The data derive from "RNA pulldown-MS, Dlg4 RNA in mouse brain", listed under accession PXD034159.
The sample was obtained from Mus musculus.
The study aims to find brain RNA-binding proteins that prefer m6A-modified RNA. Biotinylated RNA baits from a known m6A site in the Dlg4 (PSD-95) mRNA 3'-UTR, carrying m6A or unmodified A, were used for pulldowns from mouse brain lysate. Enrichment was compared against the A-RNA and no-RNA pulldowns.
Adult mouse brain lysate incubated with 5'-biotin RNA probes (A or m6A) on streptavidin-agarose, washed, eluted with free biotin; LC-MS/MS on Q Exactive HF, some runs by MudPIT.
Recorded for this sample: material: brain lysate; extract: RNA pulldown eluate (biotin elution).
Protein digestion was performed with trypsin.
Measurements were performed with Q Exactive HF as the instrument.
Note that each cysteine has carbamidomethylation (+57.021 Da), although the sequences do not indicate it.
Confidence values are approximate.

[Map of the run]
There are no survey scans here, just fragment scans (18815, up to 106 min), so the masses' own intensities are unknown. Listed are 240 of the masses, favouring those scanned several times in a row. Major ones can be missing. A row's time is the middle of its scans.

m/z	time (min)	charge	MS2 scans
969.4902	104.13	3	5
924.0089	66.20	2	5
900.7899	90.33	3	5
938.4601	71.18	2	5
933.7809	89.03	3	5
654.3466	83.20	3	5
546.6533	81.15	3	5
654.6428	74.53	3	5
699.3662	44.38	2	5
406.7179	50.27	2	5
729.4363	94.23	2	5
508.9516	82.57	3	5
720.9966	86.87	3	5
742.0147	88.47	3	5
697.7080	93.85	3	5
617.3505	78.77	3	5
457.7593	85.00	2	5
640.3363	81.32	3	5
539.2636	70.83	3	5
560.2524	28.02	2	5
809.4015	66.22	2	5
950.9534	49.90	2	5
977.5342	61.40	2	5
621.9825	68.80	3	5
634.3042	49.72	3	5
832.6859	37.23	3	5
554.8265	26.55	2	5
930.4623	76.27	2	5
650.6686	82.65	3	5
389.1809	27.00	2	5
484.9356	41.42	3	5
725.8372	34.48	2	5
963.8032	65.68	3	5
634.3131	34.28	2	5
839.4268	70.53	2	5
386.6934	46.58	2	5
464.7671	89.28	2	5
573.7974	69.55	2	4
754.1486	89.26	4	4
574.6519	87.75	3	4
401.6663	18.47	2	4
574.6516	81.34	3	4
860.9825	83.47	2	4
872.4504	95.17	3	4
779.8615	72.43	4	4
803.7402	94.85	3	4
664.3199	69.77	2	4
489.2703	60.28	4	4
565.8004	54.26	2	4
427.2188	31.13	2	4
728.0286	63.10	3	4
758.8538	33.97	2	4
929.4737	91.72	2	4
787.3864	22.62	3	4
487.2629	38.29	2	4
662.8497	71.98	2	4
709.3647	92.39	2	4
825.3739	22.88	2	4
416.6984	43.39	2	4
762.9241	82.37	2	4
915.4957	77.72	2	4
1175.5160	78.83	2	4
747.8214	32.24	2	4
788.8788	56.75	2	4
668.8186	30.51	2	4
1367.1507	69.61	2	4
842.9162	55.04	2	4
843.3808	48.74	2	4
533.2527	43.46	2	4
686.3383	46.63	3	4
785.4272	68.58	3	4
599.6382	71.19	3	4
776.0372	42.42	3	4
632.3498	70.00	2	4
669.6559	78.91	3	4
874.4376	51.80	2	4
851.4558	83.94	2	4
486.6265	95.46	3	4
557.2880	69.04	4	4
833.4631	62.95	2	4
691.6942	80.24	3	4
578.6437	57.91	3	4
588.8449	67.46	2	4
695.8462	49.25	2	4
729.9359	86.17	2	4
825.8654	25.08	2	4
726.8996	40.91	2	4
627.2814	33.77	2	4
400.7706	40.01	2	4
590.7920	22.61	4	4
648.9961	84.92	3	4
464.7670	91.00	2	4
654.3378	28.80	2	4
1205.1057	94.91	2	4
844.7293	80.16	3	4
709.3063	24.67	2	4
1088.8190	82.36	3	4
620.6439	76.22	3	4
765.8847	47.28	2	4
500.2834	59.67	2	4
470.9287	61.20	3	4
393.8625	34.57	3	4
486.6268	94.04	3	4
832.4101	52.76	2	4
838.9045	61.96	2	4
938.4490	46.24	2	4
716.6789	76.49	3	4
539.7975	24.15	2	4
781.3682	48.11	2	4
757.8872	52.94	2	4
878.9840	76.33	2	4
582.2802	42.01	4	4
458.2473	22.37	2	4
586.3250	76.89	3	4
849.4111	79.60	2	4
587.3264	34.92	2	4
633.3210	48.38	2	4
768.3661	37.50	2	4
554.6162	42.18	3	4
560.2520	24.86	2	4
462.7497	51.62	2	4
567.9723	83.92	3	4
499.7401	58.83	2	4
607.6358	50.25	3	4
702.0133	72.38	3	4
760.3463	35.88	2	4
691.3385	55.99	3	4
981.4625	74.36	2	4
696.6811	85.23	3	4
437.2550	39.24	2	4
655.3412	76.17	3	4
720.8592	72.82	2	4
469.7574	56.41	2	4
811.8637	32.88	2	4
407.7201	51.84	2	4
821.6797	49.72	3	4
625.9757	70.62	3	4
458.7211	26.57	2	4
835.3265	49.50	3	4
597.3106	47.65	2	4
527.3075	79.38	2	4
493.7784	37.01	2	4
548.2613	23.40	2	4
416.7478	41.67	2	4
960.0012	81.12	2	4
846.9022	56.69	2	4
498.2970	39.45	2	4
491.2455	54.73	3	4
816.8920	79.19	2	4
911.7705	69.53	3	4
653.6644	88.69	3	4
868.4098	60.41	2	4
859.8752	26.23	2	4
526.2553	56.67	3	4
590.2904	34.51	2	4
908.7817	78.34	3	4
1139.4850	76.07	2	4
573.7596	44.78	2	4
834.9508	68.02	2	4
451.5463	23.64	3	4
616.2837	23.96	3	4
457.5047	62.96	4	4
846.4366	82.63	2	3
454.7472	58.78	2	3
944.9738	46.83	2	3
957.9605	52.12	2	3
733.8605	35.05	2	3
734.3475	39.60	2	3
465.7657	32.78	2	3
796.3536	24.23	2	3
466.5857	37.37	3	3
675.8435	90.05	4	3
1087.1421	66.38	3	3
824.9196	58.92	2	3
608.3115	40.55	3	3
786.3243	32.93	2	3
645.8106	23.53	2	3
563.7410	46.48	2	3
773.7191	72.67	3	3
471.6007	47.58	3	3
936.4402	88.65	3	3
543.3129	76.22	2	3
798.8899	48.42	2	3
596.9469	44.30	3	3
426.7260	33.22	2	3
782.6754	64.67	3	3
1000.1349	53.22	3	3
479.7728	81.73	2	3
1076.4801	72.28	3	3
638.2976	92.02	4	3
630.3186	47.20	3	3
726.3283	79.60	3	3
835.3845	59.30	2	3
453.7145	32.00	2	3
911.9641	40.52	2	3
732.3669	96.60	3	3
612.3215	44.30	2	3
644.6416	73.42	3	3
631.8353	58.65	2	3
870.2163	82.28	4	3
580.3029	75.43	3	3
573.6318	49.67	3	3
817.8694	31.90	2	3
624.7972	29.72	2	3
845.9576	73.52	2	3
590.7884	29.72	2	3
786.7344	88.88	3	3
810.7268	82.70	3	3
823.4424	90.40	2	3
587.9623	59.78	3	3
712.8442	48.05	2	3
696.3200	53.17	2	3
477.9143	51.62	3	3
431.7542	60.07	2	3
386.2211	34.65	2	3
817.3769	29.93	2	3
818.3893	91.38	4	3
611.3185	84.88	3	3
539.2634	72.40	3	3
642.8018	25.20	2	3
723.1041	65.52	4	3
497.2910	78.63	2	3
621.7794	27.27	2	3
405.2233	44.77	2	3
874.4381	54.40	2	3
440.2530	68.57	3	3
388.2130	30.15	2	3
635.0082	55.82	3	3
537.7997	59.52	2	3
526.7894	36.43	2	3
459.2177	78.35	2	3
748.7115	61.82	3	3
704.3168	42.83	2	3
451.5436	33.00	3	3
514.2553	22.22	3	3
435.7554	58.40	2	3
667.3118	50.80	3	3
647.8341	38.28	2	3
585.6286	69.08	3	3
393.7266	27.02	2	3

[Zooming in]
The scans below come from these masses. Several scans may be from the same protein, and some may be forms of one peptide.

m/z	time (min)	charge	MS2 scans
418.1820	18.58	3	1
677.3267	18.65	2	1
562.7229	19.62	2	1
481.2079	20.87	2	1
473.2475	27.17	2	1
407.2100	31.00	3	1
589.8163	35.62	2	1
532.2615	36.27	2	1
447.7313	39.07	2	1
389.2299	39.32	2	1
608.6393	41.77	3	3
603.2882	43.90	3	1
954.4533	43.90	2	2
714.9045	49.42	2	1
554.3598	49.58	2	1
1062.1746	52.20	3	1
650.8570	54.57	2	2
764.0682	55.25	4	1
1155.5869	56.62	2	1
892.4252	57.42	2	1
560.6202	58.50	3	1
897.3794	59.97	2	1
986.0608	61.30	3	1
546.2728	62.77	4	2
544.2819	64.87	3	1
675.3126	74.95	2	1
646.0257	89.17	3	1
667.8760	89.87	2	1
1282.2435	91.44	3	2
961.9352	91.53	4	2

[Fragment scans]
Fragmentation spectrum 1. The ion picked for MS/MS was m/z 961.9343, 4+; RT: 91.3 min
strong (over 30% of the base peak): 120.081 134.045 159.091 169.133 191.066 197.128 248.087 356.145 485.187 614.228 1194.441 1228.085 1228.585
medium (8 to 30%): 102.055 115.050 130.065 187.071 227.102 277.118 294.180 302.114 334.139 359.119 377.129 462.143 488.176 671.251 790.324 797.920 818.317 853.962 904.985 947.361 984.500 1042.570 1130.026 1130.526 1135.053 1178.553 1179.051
Labelled peaks:
mz,ion
134.045,y(1)
191.066,y(2)
248.087,y(3)
377.129,y(4)
1194.441,y(11)
197.128,b(2)
294.180,b(3)
1042.570,b(9)
853.962,b(15)++
984.500,b(17)++
1135.053,b(19)++
1228.085,b(21)++
359.119,y(4)-H2O
169.133,a(2)
115.050,int. GG
187.071,int. DA
227.102,int. PE
277.118,int. FE
302.114,int. WD
334.139,int. EGF
356.145,int. PEE
462.143,int. CWD
485.187,int. PEEE
488.176,int. WDAD
614.228,int. PEEEE
671.251,int. PEEEEG
102.055,E immonium
120.081,F immonium
159.091,W immonium
1228.585,b(21)++ iso1
Ranking:
- VPPPVFYNKPPEIDITCWDADPVPEEEEGFEGGD, 0.90
From: Drebrin (Dbn1, Q9QXS6)

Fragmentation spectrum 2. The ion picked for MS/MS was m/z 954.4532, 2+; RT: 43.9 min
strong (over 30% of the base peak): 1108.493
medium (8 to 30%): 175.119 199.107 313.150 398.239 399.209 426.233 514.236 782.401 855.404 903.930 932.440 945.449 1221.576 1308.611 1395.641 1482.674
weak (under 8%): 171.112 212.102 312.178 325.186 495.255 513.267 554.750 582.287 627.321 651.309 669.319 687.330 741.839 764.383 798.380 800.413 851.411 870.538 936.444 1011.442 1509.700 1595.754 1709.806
Labelled peaks:
mz,ion
175.119,y(1)
312.178,y(2)
399.209,y(3)
514.236,y(4)
627.321,y(5)
764.383,y(6)
851.411,y(7)
1011.442,y(8)
1108.493,y(9)
554.750,y(9)++
1221.576,y(10)
1308.611,y(11)
1395.641,y(12)
1482.674,y(13)
741.839,y(13)++
1595.754,y(14)
798.380,y(14)++
1709.806,y(15)
855.404,y(15)++
903.930,y(16)++
199.107,b(2)
313.150,b(3)
426.233,b(4)
513.267,b(5)
687.330,b(7)
800.413,b(8)
1509.700,b(14)
495.255,b(5)-H2O
582.287,b(6)-H2O
669.319,b(7)-H2O
782.401,b(8)-H2O
171.112,a(2)
398.239,a(4)
945.449,precursor-H2O++
212.102,int. PN
325.186,int. PNL
Ranking:
- TPNLSSSLPCSHLDSHR, 0.99
From: Drebrin (Dbn1, Q9QXS6)

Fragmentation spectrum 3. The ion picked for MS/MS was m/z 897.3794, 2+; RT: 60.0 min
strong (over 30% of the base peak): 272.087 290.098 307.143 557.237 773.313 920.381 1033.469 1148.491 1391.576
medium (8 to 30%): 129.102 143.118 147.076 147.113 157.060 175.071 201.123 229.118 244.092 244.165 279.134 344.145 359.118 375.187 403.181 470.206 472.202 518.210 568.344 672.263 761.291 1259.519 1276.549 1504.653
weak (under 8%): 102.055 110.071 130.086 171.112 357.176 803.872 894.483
Labelled peaks:
mz,ion
147.113,y(1)
307.143,y(2)
470.206,y(3)
557.237,y(4)
672.263,y(5)
773.313,y(6)
920.381,y(7)
1033.469,y(8)
1148.491,y(9)
1276.549,y(10)
1391.576,y(11)
1504.653,y(12)
175.071,b(2)
290.098,b(3)
403.181,b(4)
518.210,b(5)
761.291,b(7)
129.102,y(1)-H2O
130.086,y(1)-NH3
1259.519,y(10)-NH3
157.060,b(2)-H2O
272.087,b(3)-H2O
147.076,a(2)
375.187,a(4)
201.123,int. DI-CO
229.118,int. DI
244.092,int. DQ
344.145,int. DID
357.176,int. IDQ
359.118,int. DQD
472.202,int. DIDQ
Ranking:
- SSDIDQDLFTDSYCK, 0.99
From: Zinc finger matrin-type protein 4 (Zmat4, Q8BZ94)

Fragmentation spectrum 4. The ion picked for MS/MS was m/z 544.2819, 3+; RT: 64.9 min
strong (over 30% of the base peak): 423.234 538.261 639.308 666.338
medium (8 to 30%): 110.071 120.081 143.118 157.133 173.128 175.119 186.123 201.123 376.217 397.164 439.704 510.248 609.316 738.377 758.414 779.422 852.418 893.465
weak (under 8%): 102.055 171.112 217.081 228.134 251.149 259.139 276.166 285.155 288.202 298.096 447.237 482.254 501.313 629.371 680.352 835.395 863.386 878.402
Labelled peaks:
mz,ion
175.119,y(1)
276.166,y(2)
423.234,y(3)
538.261,y(4)
639.308,y(5)
738.377,y(6)
852.418,y(7)
397.164,b(3)
510.248,b(4)
609.316,b(5)
666.338,b(6)
779.422,b(7)
893.465,b(8)
447.237,b(8)++
259.139,y(2)-NH3
835.395,y(7)-NH3
482.254,a(4)
143.118,int. GI-CO
171.112,int. GI
173.128,int. VT-CO
201.123,int. VT
217.081,int. TD
228.134,int. IN
251.149,int. HL
285.155,int. GIN
298.096,int. CH
110.071,H immonium
120.081,F immonium
Ranking:
- VCHLVGINVTDFTR, 0.99
From: Myosin-11 (Myh11, O08638)

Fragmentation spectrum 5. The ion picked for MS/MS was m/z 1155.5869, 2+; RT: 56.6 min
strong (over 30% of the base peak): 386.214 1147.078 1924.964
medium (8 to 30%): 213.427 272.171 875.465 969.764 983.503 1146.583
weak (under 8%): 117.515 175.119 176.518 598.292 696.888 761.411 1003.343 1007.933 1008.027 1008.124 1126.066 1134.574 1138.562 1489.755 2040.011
Labelled peaks:
mz,ion
175.119,y(1)
272.171,y(2)
386.214,y(3)
598.292,y(5)
696.888,y(13)++
761.411,y(14)++
875.465,y(16)++
983.503,y(18)++
1924.964,b(18)
1146.583,precursor-H2O++
1147.078,precursor-NH3++
Ranking:
- KSESEVEEAAAIIAQRPDNPR, 0.90
From: Drebrin (Dbn1, Q9QXS6)

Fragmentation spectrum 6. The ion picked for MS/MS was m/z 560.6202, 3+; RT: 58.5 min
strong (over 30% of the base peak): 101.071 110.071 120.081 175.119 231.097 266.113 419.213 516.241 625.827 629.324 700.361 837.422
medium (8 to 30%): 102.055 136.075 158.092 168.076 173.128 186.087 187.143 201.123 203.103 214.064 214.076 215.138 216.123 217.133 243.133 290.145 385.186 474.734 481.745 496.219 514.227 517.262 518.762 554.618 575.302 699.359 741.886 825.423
Labelled peaks:
mz,ion
175.119,y(1)
290.145,y(2)
516.241,y(4)
629.324,y(5)
700.361,y(6)
837.422,y(7)
419.213,y(7)++
518.762,y(9)++
575.302,y(10)++
625.827,y(11)++
699.359,y(12)++
186.087,b(2)
474.734,y(8)-NH3++
168.076,b(2)-H2O
266.113,b(3)-NH3
514.227,b(5)-NH3
825.423,b(8)-H2O
481.745,b(9)-H2O++
517.262,b(10)-H2O++
101.071,a(1)
158.092,a(2)
554.618,precursor-H2O+++
187.143,int. TL-CO
215.138,int. TL
102.055,E immonium
110.071,H immonium
120.081,F immonium
Ranking:
- QGPFTLAQHALPEDR, 0.99
From: Pseudouridylate synthase TRUB1 (Trub1, Q8C0D0)

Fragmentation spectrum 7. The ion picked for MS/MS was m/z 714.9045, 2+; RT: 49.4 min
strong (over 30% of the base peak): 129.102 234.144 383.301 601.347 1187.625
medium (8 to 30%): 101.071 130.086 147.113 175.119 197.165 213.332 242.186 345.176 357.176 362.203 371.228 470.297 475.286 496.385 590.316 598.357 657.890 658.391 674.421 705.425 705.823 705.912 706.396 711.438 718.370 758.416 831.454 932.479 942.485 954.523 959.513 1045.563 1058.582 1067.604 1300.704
Labelled peaks:
mz,ion
147.113,y(1)
234.144,y(2)
362.203,y(3)
475.286,y(4)
590.316,y(5)
718.370,y(6)
831.454,y(7)
959.513,y(8)
1058.582,y(9)
1187.625,y(10)
1300.704,y(11)
242.186,b(2)
371.228,b(3)
470.297,b(4)
598.357,b(5)
711.438,b(6)
954.523,b(8)
1067.604,b(9)
129.102,y(1)-H2O
130.086,y(1)-NH3
345.176,y(3)-NH3
942.485,y(8)-NH3
706.396,precursor-NH3++
357.176,int. EVQ
101.071,Q immonium
Ranking:
- KLEVQLQDLQSK, 0.99
From: Myosin-11 (Myh11, O08638)

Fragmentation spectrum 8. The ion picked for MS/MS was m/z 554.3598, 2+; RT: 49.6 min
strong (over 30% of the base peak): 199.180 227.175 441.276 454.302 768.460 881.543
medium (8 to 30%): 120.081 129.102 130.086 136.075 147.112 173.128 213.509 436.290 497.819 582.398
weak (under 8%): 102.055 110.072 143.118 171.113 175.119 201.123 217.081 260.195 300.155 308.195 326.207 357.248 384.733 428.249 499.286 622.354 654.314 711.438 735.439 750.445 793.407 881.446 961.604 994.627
Labelled peaks:
mz,ion
147.112,y(1)
260.195,y(2)
357.248,y(3)
454.302,y(4)
582.398,y(5)
711.438,y(6)
768.460,y(7)
384.733,y(7)++
881.543,y(8)
441.276,y(8)++
994.627,y(9)
497.819,y(9)++
227.175,b(2)
961.604,b(9)
129.102,y(1)-H2O
130.086,y(1)-NH3
436.290,y(4)-H2O
750.445,y(7)-H2O
199.180,a(2)
143.118,int. LG-CO
171.113,int. LG
300.155,int. LGE
308.195,int. PPL
428.249,int. LGEK
102.055,E immonium
Ranking:
- LLLGEKPPLK, 0.99
From: Zinc finger matrin-type protein 4 (Zmat4, Q8BZ94)

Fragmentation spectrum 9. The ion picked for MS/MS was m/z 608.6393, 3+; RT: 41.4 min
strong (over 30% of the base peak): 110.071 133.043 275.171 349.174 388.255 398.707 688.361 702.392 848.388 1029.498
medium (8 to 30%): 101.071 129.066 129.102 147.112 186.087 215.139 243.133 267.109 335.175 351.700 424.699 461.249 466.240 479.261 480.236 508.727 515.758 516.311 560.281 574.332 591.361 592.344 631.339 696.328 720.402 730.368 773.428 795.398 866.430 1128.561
Labelled peaks: no assignments
Ranking: unidentified
Part of the spectrum fits: EIVHIQAGQCGNQIGAK, 3+, precursor 608.31. Ions: y(1) 147.112, b(2) 243.133, y(3) 275.171, y(4) 388.255, b(4) 479.261, y(5) 516.311, b(5) 592.344, b(6) 720.402

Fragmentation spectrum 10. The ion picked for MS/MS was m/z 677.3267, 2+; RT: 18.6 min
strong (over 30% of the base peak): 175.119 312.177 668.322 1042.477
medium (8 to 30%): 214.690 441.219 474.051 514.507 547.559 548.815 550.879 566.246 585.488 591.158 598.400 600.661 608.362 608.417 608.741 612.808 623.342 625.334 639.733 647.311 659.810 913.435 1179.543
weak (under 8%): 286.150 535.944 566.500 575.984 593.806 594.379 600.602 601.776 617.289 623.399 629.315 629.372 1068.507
Labelled peaks:
mz,ion
175.119,y(1)
312.177,y(2)
441.219,y(3)
1068.507,y(8)
612.808,y(9)++
286.150,b(2)
913.435,b(7)
1042.477,b(8)
1179.543,b(9)
668.322,precursor-H2O++
Ranking:
- EREQQIEEHR, 0.99
From: Drebrin (Dbn1, Q9QXS6)

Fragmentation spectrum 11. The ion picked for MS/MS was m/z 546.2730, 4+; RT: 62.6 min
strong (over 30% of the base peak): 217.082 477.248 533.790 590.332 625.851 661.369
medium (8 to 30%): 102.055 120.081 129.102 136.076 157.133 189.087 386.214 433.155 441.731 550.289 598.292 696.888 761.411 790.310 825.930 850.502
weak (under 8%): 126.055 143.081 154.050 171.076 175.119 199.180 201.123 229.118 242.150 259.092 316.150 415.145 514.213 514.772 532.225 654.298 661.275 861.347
Relative to scan 5, the neutral mass is about 128.10 Da lighter. The peaks in common include scan 5's y(1), y(3), y(5), y(13)++ and y(14)++.
Labelled peaks:
mz,ion
175.119,y(1)
386.214,y(3)
598.292,y(5)
441.731,y(7)++
477.248,y(8)++
533.790,y(9)++
590.332,y(10)++
625.851,y(11)++
661.369,y(12)++
696.888,y(13)++
761.411,y(14)++
825.930,y(15)++
217.082,b(2)
433.155,b(4)
532.225,b(5)
790.310,b(7)
861.347,b(8)
415.145,b(4)-H2O
514.213,b(5)-H2O
189.087,a(2)
143.081,int. AA
201.123,int. EV-CO
229.118,int. EV
259.092,int. EE
316.150,int. SEV
102.055,E immonium
Ranking:
- SESEVEEAAAIIAQRPDNPR, 0.99
From: Drebrin (Dbn1, Q9QXS6)

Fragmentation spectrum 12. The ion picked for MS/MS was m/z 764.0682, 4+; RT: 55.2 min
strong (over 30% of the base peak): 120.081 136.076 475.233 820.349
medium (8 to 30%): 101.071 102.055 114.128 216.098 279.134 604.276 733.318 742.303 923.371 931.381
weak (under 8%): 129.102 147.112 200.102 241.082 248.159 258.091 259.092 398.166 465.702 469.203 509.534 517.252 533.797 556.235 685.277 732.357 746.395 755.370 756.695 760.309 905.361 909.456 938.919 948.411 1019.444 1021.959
Labelled peaks:
mz,ion
147.112,y(1)
475.233,y(4)
604.276,y(5)
733.318,y(6)
820.349,y(7)
948.411,y(8)
1019.444,y(9)
760.309,b(8)
923.371,b(9)
129.102,y(1)-H2O
931.381,y(8)-NH3
465.702,y(8)-H2O++
398.166,b(4)-H2O
469.203,b(5)-H2O
556.235,b(6)-H2O
685.277,b(7)-H2O
742.303,b(8)-H2O
905.361,b(9)-H2O
102.055,a(1)
200.102,int. QA
216.098,int. SQ
241.082,int. EE-H2O
258.091,int. PC
259.092,int. EE
101.071,Q immonium
120.081,F immonium
136.076,Y immonium
Ranking:
- EGTQASEGYFSQSQEEEFAQSEEPCAK, 0.90
From: Drebrin (Dbn1, Q9QXS6)

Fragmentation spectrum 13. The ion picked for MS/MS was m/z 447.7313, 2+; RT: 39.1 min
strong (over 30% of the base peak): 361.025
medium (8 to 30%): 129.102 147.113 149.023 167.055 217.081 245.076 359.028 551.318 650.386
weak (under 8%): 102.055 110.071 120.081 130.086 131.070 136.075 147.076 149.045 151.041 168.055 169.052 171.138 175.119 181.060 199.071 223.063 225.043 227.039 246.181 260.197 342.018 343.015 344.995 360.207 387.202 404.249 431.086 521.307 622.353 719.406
Labelled peaks:
mz,ion
147.113,y(1)
246.181,y(2)
404.249,y(4)
551.318,y(5)
650.386,y(6)
245.076,b(2)
129.102,y(1)-H2O
130.086,y(1)-NH3
217.081,a(2)
102.055,E immonium
120.081,F immonium
Ranking:
- DEVFGTVK, 0.99
From: Twinfilin-1 (Twf1, Q91YR1)

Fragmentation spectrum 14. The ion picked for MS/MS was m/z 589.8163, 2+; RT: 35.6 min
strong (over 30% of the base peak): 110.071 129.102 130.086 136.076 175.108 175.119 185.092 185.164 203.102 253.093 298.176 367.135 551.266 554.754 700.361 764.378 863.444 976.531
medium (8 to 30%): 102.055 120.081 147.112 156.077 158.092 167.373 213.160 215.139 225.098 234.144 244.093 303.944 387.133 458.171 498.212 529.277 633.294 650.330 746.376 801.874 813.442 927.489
Labelled peaks:
mz,ion
147.112,y(1)
234.144,y(2)
551.266,y(5)
650.330,y(6)
764.378,y(7)
863.444,y(8)
976.531,y(9)
203.102,b(2)
129.102,y(1)-H2O
130.086,y(1)-NH3
185.092,b(2)-H2O
298.176,b(3)-H2O
175.108,a(2)
185.164,int. IV-CO
213.160,int. IV
215.139,int. TI
102.055,E immonium
Ranking:
- TTIVNVSTESK, 0.99
From: Osmosensitive cation channel TMEM63C (Tmem63c, Q8CBX0)
Another precursor seems to contribute: DHNIPGELER, 2+, precursor 590.29. Ions: y(1) 175.119, b(2) 253.093, b(3) 367.135, y(6) 700.361, y(7) 813.442, y(8) 927.489

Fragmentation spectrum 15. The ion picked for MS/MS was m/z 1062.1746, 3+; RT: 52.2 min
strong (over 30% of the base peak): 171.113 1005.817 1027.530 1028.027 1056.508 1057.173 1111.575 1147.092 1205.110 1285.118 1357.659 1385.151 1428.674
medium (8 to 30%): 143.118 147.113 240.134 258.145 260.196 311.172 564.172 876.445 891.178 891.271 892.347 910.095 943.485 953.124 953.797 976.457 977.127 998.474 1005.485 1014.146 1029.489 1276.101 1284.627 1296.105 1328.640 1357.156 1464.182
Labelled peaks:
mz,ion
147.113,y(1)
260.196,y(2)
943.485,y(15)++
1027.530,y(17)++
1111.575,y(19)++
1147.092,y(20)++
1284.627,y(22)++
1385.151,y(25)++
1428.674,y(26)++
1464.182,y(27)++
171.113,b(2)
258.145,b(3)
892.347,b(10)
1276.101,y(22)-NH3++
240.134,b(3)-H2O
311.172,b(4)-H2O
143.118,a(2)
1056.508,precursor-NH3+++
1028.027,y(17)++ iso1
1285.118,y(22)++ iso1
Ranking:
- VASASGGSCDAPAPAPFNHRPGRPYCPFIK, 0.90
From: Drebrin (Dbn1, Q9QXS6)

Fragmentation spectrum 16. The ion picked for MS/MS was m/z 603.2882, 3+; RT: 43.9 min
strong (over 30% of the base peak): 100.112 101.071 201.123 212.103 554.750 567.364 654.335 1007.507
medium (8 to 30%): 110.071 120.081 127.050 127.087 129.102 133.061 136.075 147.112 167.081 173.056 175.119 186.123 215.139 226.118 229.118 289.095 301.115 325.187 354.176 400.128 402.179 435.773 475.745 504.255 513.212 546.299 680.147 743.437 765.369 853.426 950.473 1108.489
Labelled peaks:
mz,ion
147.112,y(1)
654.335,y(5)
853.426,y(7)
950.473,y(8)
475.745,y(8)++
1007.507,y(9)
504.255,y(9)++
173.056,b(2)
301.115,b(3)
129.102,y(1)-H2O
765.369,y(6)-NH3
226.118,int. GPA
325.187,int. VGPA
354.176,int. GPAQ
402.179,int. CQL
101.071,Q immonium
110.071,H immonium
Ranking:
- GDQCQLVGPAQPSHWK, 0.90
From: Plectin (Plec, Q9QXS1)

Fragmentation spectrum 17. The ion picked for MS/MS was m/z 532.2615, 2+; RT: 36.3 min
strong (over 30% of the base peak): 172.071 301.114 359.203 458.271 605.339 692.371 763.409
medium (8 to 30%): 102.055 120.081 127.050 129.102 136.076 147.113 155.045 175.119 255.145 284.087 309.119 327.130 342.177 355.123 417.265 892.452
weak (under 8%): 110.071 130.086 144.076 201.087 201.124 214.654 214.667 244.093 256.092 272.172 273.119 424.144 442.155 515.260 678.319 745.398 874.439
Labelled peaks:
mz,ion
175.119,y(1)
359.203,y(3)
458.271,y(4)
605.339,y(5)
692.371,y(6)
763.409,y(7)
892.452,y(8)
172.071,b(2)
301.114,b(3)
342.177,y(3)-NH3
745.398,y(7)-H2O
874.439,y(8)-H2O
155.045,b(2)-NH3
284.087,b(3)-NH3
355.123,b(4)-NH3
442.155,b(5)-NH3
144.076,a(2)
273.119,a(3)
201.087,int. EA
244.093,int. NE
102.055,E immonium
120.081,F immonium
Ranking:
- GNEASFVPSR, 0.98
From: Myosin-11 (Myh11, O08638)

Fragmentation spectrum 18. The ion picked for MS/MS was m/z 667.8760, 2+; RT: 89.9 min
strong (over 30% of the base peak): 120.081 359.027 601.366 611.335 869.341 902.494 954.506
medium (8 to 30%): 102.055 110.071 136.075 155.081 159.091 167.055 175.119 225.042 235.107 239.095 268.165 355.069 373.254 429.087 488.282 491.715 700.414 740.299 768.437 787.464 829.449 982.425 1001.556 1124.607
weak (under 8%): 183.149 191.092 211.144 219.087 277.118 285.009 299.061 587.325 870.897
Labelled peaks:
mz,ion
175.119,y(1)
768.437,y(6)
954.506,y(8)
1124.607,y(10)
611.335,y(11)++
211.144,b(2)
268.165,b(3)
183.149,a(2)
102.055,E immonium
120.081,F immonium
Ranking:
- LPGLGEVVFFTR, 0.99
From: Autophagy-related protein 9A (Atg9a, Q68FE2)

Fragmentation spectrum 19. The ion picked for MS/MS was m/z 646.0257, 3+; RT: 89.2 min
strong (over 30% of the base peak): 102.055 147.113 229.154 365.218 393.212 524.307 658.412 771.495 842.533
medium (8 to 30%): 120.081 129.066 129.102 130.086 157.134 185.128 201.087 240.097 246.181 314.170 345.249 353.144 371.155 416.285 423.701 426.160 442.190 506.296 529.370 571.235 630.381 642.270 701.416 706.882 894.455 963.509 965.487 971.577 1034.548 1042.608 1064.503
Labelled peaks:
mz,ion
147.113,y(1)
246.181,y(2)
345.249,y(3)
416.285,y(4)
529.370,y(5)
658.412,y(6)
771.495,y(7)
842.533,y(8)
971.577,y(9)
1042.608,y(10)
706.882,y(14)++
524.307,b(5)
894.455,b(9)
965.487,b(10)
129.102,y(1)-H2O
130.086,y(1)-NH3
229.154,y(2)-NH3
393.212,b(4)-H2O
506.296,b(5)-H2O
102.055,a(1)
157.134,int. AL-CO
185.128,int. AL
201.087,int. EA
314.170,int. EAI
371.155,int. PGSE
442.190,int. PGSEA
571.235,int. PGSEAE
Ranking:
- EPALLPGSEAEAIELAVVK, 0.98
From: NMDA receptor synaptonuclear signaling and neuronal migration factor (Nsmf, Q99NF2)

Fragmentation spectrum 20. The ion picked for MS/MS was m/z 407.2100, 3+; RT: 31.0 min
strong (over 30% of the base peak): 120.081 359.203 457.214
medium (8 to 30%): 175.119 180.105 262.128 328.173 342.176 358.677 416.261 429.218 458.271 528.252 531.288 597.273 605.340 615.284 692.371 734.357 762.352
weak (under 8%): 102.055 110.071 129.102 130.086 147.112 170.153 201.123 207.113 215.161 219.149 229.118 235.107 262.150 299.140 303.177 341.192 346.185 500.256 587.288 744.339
Compared with scan 17, this peptide measures about 156.10 Da heavier. Recurring here: that scan's y(1), y(3), y(4), y(5) and y(6). Moved by the same mass: that scan's b(2) to 328.173 (b(3) here), b(3) to 457.214 (b(4) here).
Labelled peaks:
mz,ion
175.119,y(1)
262.150,y(2)
359.203,y(3)
180.105,y(3)++
458.271,y(4)
605.340,y(5)
692.371,y(6)
328.173,b(3)
457.214,b(4)
528.252,b(5)
615.284,b(6)
762.352,b(7)
341.192,y(3)-H2O
342.176,y(3)-NH3
597.273,b(6)-H2O
299.140,b(6)-H2O++
744.339,b(7)-H2O
429.218,a(4)
500.256,a(5)
587.288,a(6)
734.357,a(7)
207.113,int. SF-CO
235.107,int. SF
102.055,E immonium
120.081,F immonium
Ranking:
- RGNEASFVPSR, 0.99
From: Myosin-11 (Myh11, O08638)

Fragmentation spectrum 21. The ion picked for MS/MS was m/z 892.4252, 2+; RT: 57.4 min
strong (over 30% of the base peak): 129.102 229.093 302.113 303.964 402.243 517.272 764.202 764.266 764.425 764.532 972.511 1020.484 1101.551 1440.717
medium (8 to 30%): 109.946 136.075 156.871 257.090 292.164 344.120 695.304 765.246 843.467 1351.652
Labelled peaks:
mz,ion
402.243,y(3)
517.272,y(4)
843.467,y(7)
972.511,y(8)
1101.551,y(9)
229.093,b(2)
344.120,b(3)
Ranking:
- NNDPELEEVNLN(deam)NIR, 0.95
From: Tropomodulin-1 (Tmod1, P49813)

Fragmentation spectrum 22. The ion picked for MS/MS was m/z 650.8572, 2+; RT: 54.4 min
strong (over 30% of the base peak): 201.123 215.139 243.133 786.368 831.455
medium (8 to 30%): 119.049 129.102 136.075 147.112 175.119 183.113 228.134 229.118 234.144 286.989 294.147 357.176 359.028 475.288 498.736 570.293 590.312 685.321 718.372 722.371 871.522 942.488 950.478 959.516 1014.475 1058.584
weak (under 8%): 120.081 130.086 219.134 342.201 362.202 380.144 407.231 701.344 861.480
Relative to scan 7, this peptide measures about 128.09 Da lighter. The peaks in common include scan 7's y(2), y(3), y(4), y(5), y(6), y(7), y(8) and y(9). Shifted by that mass: scan 7's b(3) to 243.133 (b(2) here), b(4) to 342.201 (b(3) here).
Labelled peaks:
mz,ion
147.112,y(1)
234.144,y(2)
362.202,y(3)
475.288,y(4)
590.312,y(5)
718.372,y(6)
831.455,y(7)
959.516,y(8)
1058.584,y(9)
243.133,b(2)
342.201,b(3)
129.102,y(1)-H2O
130.086,y(1)-NH3
701.344,y(6)-NH3
942.488,y(8)-NH3
215.139,a(2)
201.123,int. EV-CO
228.134,int. VQ
229.118,int. EV
357.176,int. EVQ
Ranking:
- LEVQLQDLQSK, 0.99
From: Myosin-11 (Myh11, O08638)

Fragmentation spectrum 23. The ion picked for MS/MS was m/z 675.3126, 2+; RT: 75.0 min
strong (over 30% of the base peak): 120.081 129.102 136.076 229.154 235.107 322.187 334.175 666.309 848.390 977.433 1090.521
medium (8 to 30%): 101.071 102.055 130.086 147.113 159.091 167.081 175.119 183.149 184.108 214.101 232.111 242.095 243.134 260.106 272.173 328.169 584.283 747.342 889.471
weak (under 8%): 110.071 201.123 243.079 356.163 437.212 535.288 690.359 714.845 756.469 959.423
Labelled peaks:
mz,ion
175.119,y(1)
322.187,y(2)
437.212,y(3)
584.283,y(4)
747.342,y(5)
848.390,y(6)
977.433,y(7)
1090.521,y(8)
260.106,b(2)
959.423,y(7)-H2O
242.095,b(2)-H2O
243.079,b(2)-NH3
356.163,b(3)-NH3
101.071,a(1)
232.111,a(2)
666.309,precursor-H2O++
243.134,int. IE
102.055,E immonium
120.081,F immonium
136.076,Y immonium
Ranking:
- QMIETYFDFR, 0.99
From: NMDA receptor synaptonuclear signaling and neuronal migration factor (Nsmf, Q99NF2)

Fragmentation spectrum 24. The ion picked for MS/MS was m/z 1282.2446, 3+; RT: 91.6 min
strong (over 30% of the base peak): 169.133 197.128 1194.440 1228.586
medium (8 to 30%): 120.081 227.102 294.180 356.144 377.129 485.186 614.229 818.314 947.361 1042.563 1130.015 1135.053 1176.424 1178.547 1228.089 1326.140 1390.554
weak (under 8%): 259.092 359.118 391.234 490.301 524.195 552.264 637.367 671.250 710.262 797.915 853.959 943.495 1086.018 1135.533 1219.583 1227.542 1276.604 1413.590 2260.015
Same neutral mass as scan 1, at another charge and at about the same time. Shared peaks include that scan's b(2), b(3), b(9), b(15)++, b(19)++, b(21)++, y(4) and y(11).
Labelled peaks:
mz,ion
377.129,y(4)
524.195,y(5)
710.262,y(7)
1194.440,y(11)
1390.554,y(13)
197.128,b(2)
294.180,b(3)
391.234,b(4)
490.301,b(5)
637.367,b(6)
1042.563,b(9)
853.959,b(15)++
1135.053,b(19)++
1228.089,b(21)++
1276.604,b(22)++
1326.140,b(23)++
359.118,y(4)-H2O
1176.424,y(11)-H2O
1219.583,b(21)-NH3++
169.133,a(2)
227.102,int. PE
259.092,int. EE
356.144,int. PEE
485.186,int. PEEE
552.264,int. PPEID
614.229,int. PEEEE
671.250,int. PEEEEG
120.081,F immonium
1228.586,b(21)++ iso1
Ranking:
- VPPPVFYNKPPEIDITCWDADPVPEEEEGFEGGD, 0.90
From: Drebrin (Dbn1, Q9QXS6)

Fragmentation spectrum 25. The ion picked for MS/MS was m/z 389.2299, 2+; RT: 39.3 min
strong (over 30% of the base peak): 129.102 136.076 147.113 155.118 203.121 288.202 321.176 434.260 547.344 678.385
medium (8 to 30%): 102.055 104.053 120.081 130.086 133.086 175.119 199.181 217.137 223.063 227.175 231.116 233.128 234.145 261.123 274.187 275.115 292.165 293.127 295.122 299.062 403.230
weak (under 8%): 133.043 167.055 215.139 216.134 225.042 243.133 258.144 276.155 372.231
Labelled peaks:
mz,ion
147.113,y(1)
234.145,y(2)
321.176,y(3)
434.260,y(4)
547.344,y(5)
678.385,y(6)
231.116,b(2)
129.102,y(1)-H2O
130.086,y(1)-NH3
216.134,y(2)-H2O
203.121,a(2)
199.181,int. LI-CO
227.175,int. LI
104.053,M immonium
Ranking:
- VMLISSK, 0.99
From: NMDA receptor synaptonuclear signaling and neuronal migration factor (Nsmf, Q99NF2)

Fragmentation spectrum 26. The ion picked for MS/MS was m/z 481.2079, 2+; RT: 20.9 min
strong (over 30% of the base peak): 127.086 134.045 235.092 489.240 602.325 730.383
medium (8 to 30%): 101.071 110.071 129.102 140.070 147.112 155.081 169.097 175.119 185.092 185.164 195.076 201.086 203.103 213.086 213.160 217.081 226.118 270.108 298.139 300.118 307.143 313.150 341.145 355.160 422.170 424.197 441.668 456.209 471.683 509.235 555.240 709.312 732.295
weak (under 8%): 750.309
Labelled peaks:
mz,ion
134.045,y(1)
235.092,y(2)
155.081,b(2)
226.118,b(3)
355.160,b(4)
555.240,b(6)
217.081,y(2)-H2O
709.312,b(8)-H2O
127.086,a(2)
298.139,int. PAE
Ranking:
- GPAEAEATTD, 0.99
From: Twinfilin-1 (Twf1, Q91YR1)

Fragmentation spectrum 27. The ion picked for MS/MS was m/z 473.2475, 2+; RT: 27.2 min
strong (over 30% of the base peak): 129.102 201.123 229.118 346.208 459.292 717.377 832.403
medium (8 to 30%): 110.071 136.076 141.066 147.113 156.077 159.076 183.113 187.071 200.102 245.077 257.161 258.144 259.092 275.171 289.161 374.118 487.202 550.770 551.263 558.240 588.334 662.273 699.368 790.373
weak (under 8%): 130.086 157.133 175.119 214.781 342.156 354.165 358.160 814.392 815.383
Labelled peaks:
mz,ion
147.113,y(1)
275.171,y(2)
346.208,y(3)
459.292,y(4)
588.334,y(5)
717.377,y(6)
832.403,y(7)
229.118,b(2)
358.160,b(3)
487.202,b(4)
129.102,y(1)-H2O
130.086,y(1)-NH3
257.161,y(2)-H2O
258.144,y(2)-NH3
699.368,y(6)-H2O
814.392,y(7)-H2O
815.383,y(7)-NH3
201.123,a(2)
200.102,int. AQ
245.077,int. DE
259.092,int. EE
374.118,int. DEE
Ranking:
- LDEEIAQK, 0.99
From: Myosin-11 (Myh11, O08638)

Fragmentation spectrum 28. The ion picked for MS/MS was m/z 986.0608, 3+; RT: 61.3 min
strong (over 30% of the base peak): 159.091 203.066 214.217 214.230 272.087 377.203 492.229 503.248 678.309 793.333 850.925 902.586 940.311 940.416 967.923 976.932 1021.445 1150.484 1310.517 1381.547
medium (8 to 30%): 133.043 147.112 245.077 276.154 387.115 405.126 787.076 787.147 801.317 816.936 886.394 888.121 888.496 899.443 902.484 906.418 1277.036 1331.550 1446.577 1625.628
Labelled peaks:
mz,ion
147.112,y(1)
276.154,y(2)
377.203,y(3)
492.229,y(4)
678.309,y(5)
793.333,y(6)
906.418,y(7)
1021.445,y(8)
1150.484,y(9)
1310.517,y(10)
1381.547,y(11)
1625.628,y(13)
203.066,b(2)
405.126,b(4)
1331.550,b(12)
1446.577,b(13)
272.087,b(3)-H2O
387.115,b(4)-H2O
245.077,int. DE
133.043,C(cam) immonium
159.091,W immonium
Ranking:
- DSSDLQSSHCTLDEACEDLDWDTEK, 0.99
From: NMDA receptor synaptonuclear signaling and neuronal migration factor (Nsmf, Q99NF2)

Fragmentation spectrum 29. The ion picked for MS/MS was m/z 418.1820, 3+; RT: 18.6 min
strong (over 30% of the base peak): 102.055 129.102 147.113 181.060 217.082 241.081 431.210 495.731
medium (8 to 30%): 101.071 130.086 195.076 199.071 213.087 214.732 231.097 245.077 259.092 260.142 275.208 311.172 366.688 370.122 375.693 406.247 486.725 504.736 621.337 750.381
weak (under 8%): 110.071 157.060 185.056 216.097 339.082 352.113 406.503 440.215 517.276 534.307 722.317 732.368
Labelled peaks:
mz,ion
147.113,y(1)
275.208,y(2)
406.247,y(3)
534.307,y(4)
621.337,y(5)
311.172,y(5)++
750.381,y(6)
375.693,y(6)++
440.215,y(7)++
504.736,y(8)++
245.077,b(2)
129.102,y(1)-H2O
130.086,y(1)-NH3
517.276,y(4)-NH3
732.368,y(6)-H2O
366.688,y(6)-H2O++
431.210,y(7)-H2O++
495.731,y(8)-H2O++
217.082,a(2)
216.097,int. SQ
231.097,int. EE-CO
241.081,int. EE-H2O
259.092,int. EE
260.142,int. MK
101.071,Q immonium
102.055,E immonium
Ranking:
- DEEEESQMKK, 0.99
From: Drebrin (Dbn1, Q9QXS6)

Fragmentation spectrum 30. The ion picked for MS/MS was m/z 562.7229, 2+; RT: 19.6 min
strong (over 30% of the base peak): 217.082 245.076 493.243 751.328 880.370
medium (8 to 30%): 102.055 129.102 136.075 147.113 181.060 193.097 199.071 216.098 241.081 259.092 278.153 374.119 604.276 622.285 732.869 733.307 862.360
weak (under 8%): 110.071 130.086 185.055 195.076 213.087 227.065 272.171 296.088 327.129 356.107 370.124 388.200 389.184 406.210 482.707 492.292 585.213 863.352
Relative to scan 29, the neutral mass is about 128.09 Da lighter. The peaks in common include that scan's b(2) and y(1). Moved by the same mass: scan 29's y(3) to 278.153 (y(2) here), y(4) to 406.210 (y(3) here), y(5) to 493.243 (y(4) here), y(6) to 622.285 (y(5) here).
Labelled peaks:
mz,ion
147.113,y(1)
278.153,y(2)
406.210,y(3)
493.243,y(4)
622.285,y(5)
751.328,y(6)
880.370,y(7)
245.076,b(2)
374.119,b(3)
129.102,y(1)-H2O
130.086,y(1)-NH3
388.200,y(3)-H2O
389.184,y(3)-NH3
604.276,y(5)-H2O
862.360,y(7)-H2O
227.065,b(2)-H2O
356.107,b(3)-H2O
217.082,a(2)
216.098,int. SQ
241.081,int. EE-H2O
259.092,int. EE
102.055,E immonium
Ranking:
- DEEEESQMK, 0.99
From: Drebrin (Dbn1, Q9QXS6)

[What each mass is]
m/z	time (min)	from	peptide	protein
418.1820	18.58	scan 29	DEEEESQMKK	Dbn1
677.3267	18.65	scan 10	EREQQIEEHR	Dbn1
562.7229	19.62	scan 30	DEEEESQMK	Dbn1
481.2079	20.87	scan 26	GPAEAEATTD	Twf1
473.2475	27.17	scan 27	LDEEIAQK	Myh11
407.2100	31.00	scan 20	RGNEASFVPSR	Myh11
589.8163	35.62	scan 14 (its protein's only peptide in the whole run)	TTIVNVSTESK	Tmem63c (rests on one peptide)
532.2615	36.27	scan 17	GNEASFVPSR	Myh11
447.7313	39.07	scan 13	DEVFGTVK	Twf1
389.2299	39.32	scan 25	VMLISSK	Nsmf
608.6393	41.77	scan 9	unknown	-
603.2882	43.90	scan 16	GDQCQLVGPAQPSHWK	Plec
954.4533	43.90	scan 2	TPNLSSSLPCSHLDSHR	Dbn1
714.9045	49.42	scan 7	KLEVQLQDLQSK	Myh11
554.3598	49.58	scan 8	LLLGEKPPLK	Zmat4
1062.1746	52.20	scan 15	VASASGGSCDAPAPAPFNHRPGRPYCPFIK	Dbn1
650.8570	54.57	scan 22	LEVQLQDLQSK	Myh11
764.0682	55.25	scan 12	EGTQASEGYFSQSQEEEFAQSEEPCAK	Dbn1
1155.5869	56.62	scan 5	KSESEVEEAAAIIAQRPDNPR	Dbn1
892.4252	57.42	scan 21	NNDPELEEVNLN(deam)NIR	Tmod1
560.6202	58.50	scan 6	QGPFTLAQHALPEDR	Trub1
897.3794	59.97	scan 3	SSDIDQDLFTDSYCK	Zmat4
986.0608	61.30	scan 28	DSSDLQSSHCTLDEACEDLDWDTEK	Nsmf
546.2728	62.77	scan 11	SESEVEEAAAIIAQRPDNPR	Dbn1
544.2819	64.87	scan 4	VCHLVGINVTDFTR	Myh11
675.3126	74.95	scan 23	QMIETYFDFR	Nsmf
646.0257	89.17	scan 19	EPALLPGSEAEAIELAVVK	Nsmf
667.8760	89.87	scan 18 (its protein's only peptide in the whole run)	LPGLGEVVFFTR	Atg9a (rests on one peptide)
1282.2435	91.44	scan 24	VPPPVFYNKPPEIDITCWDADPVPEEEEGFEGGD	Dbn1
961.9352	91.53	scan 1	VPPPVFYNKPPEIDITCWDADPVPEEEEGFEGGD	Dbn1

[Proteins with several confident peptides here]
- Scans 1, 2, 5, 10, 11, 12, 15, 24, 29 and 30: 9 peptides of Drebrin (Dbn1, Q9QXS6). These scans cover residues 227-236, 262-291, 300-329, 358-374 and 646-706 of its 706 residues.
- Scans 3 and 8: 2 peptides of Zinc finger matrin-type protein 4 (Zmat4, Q8BZ94). These scans cover residues 3-17 and 105-114 of its 229 residues.
- Scans 4, 7, 17, 20, 22 and 27: 6 peptides of Myosin-11 (Myh11, O08638). These scans cover residues 381-394, 1099-1106, 1256-1267 and 1930-1940 of its 1972 residues.
- Scans 13 and 26: 2 peptides of Twinfilin-1 (Twf1, Q91YR1). These scans cover residues 119-126 and 341-350 of its 350 residues.
- Scans 19, 23, 25 and 28: 4 peptides of NMDA receptor synaptonuclear signaling and neuronal migration factor (Nsmf, Q99NF2). These scans cover residues 107-125, 309-333, 350-356 and 503-512 of its 532 residues.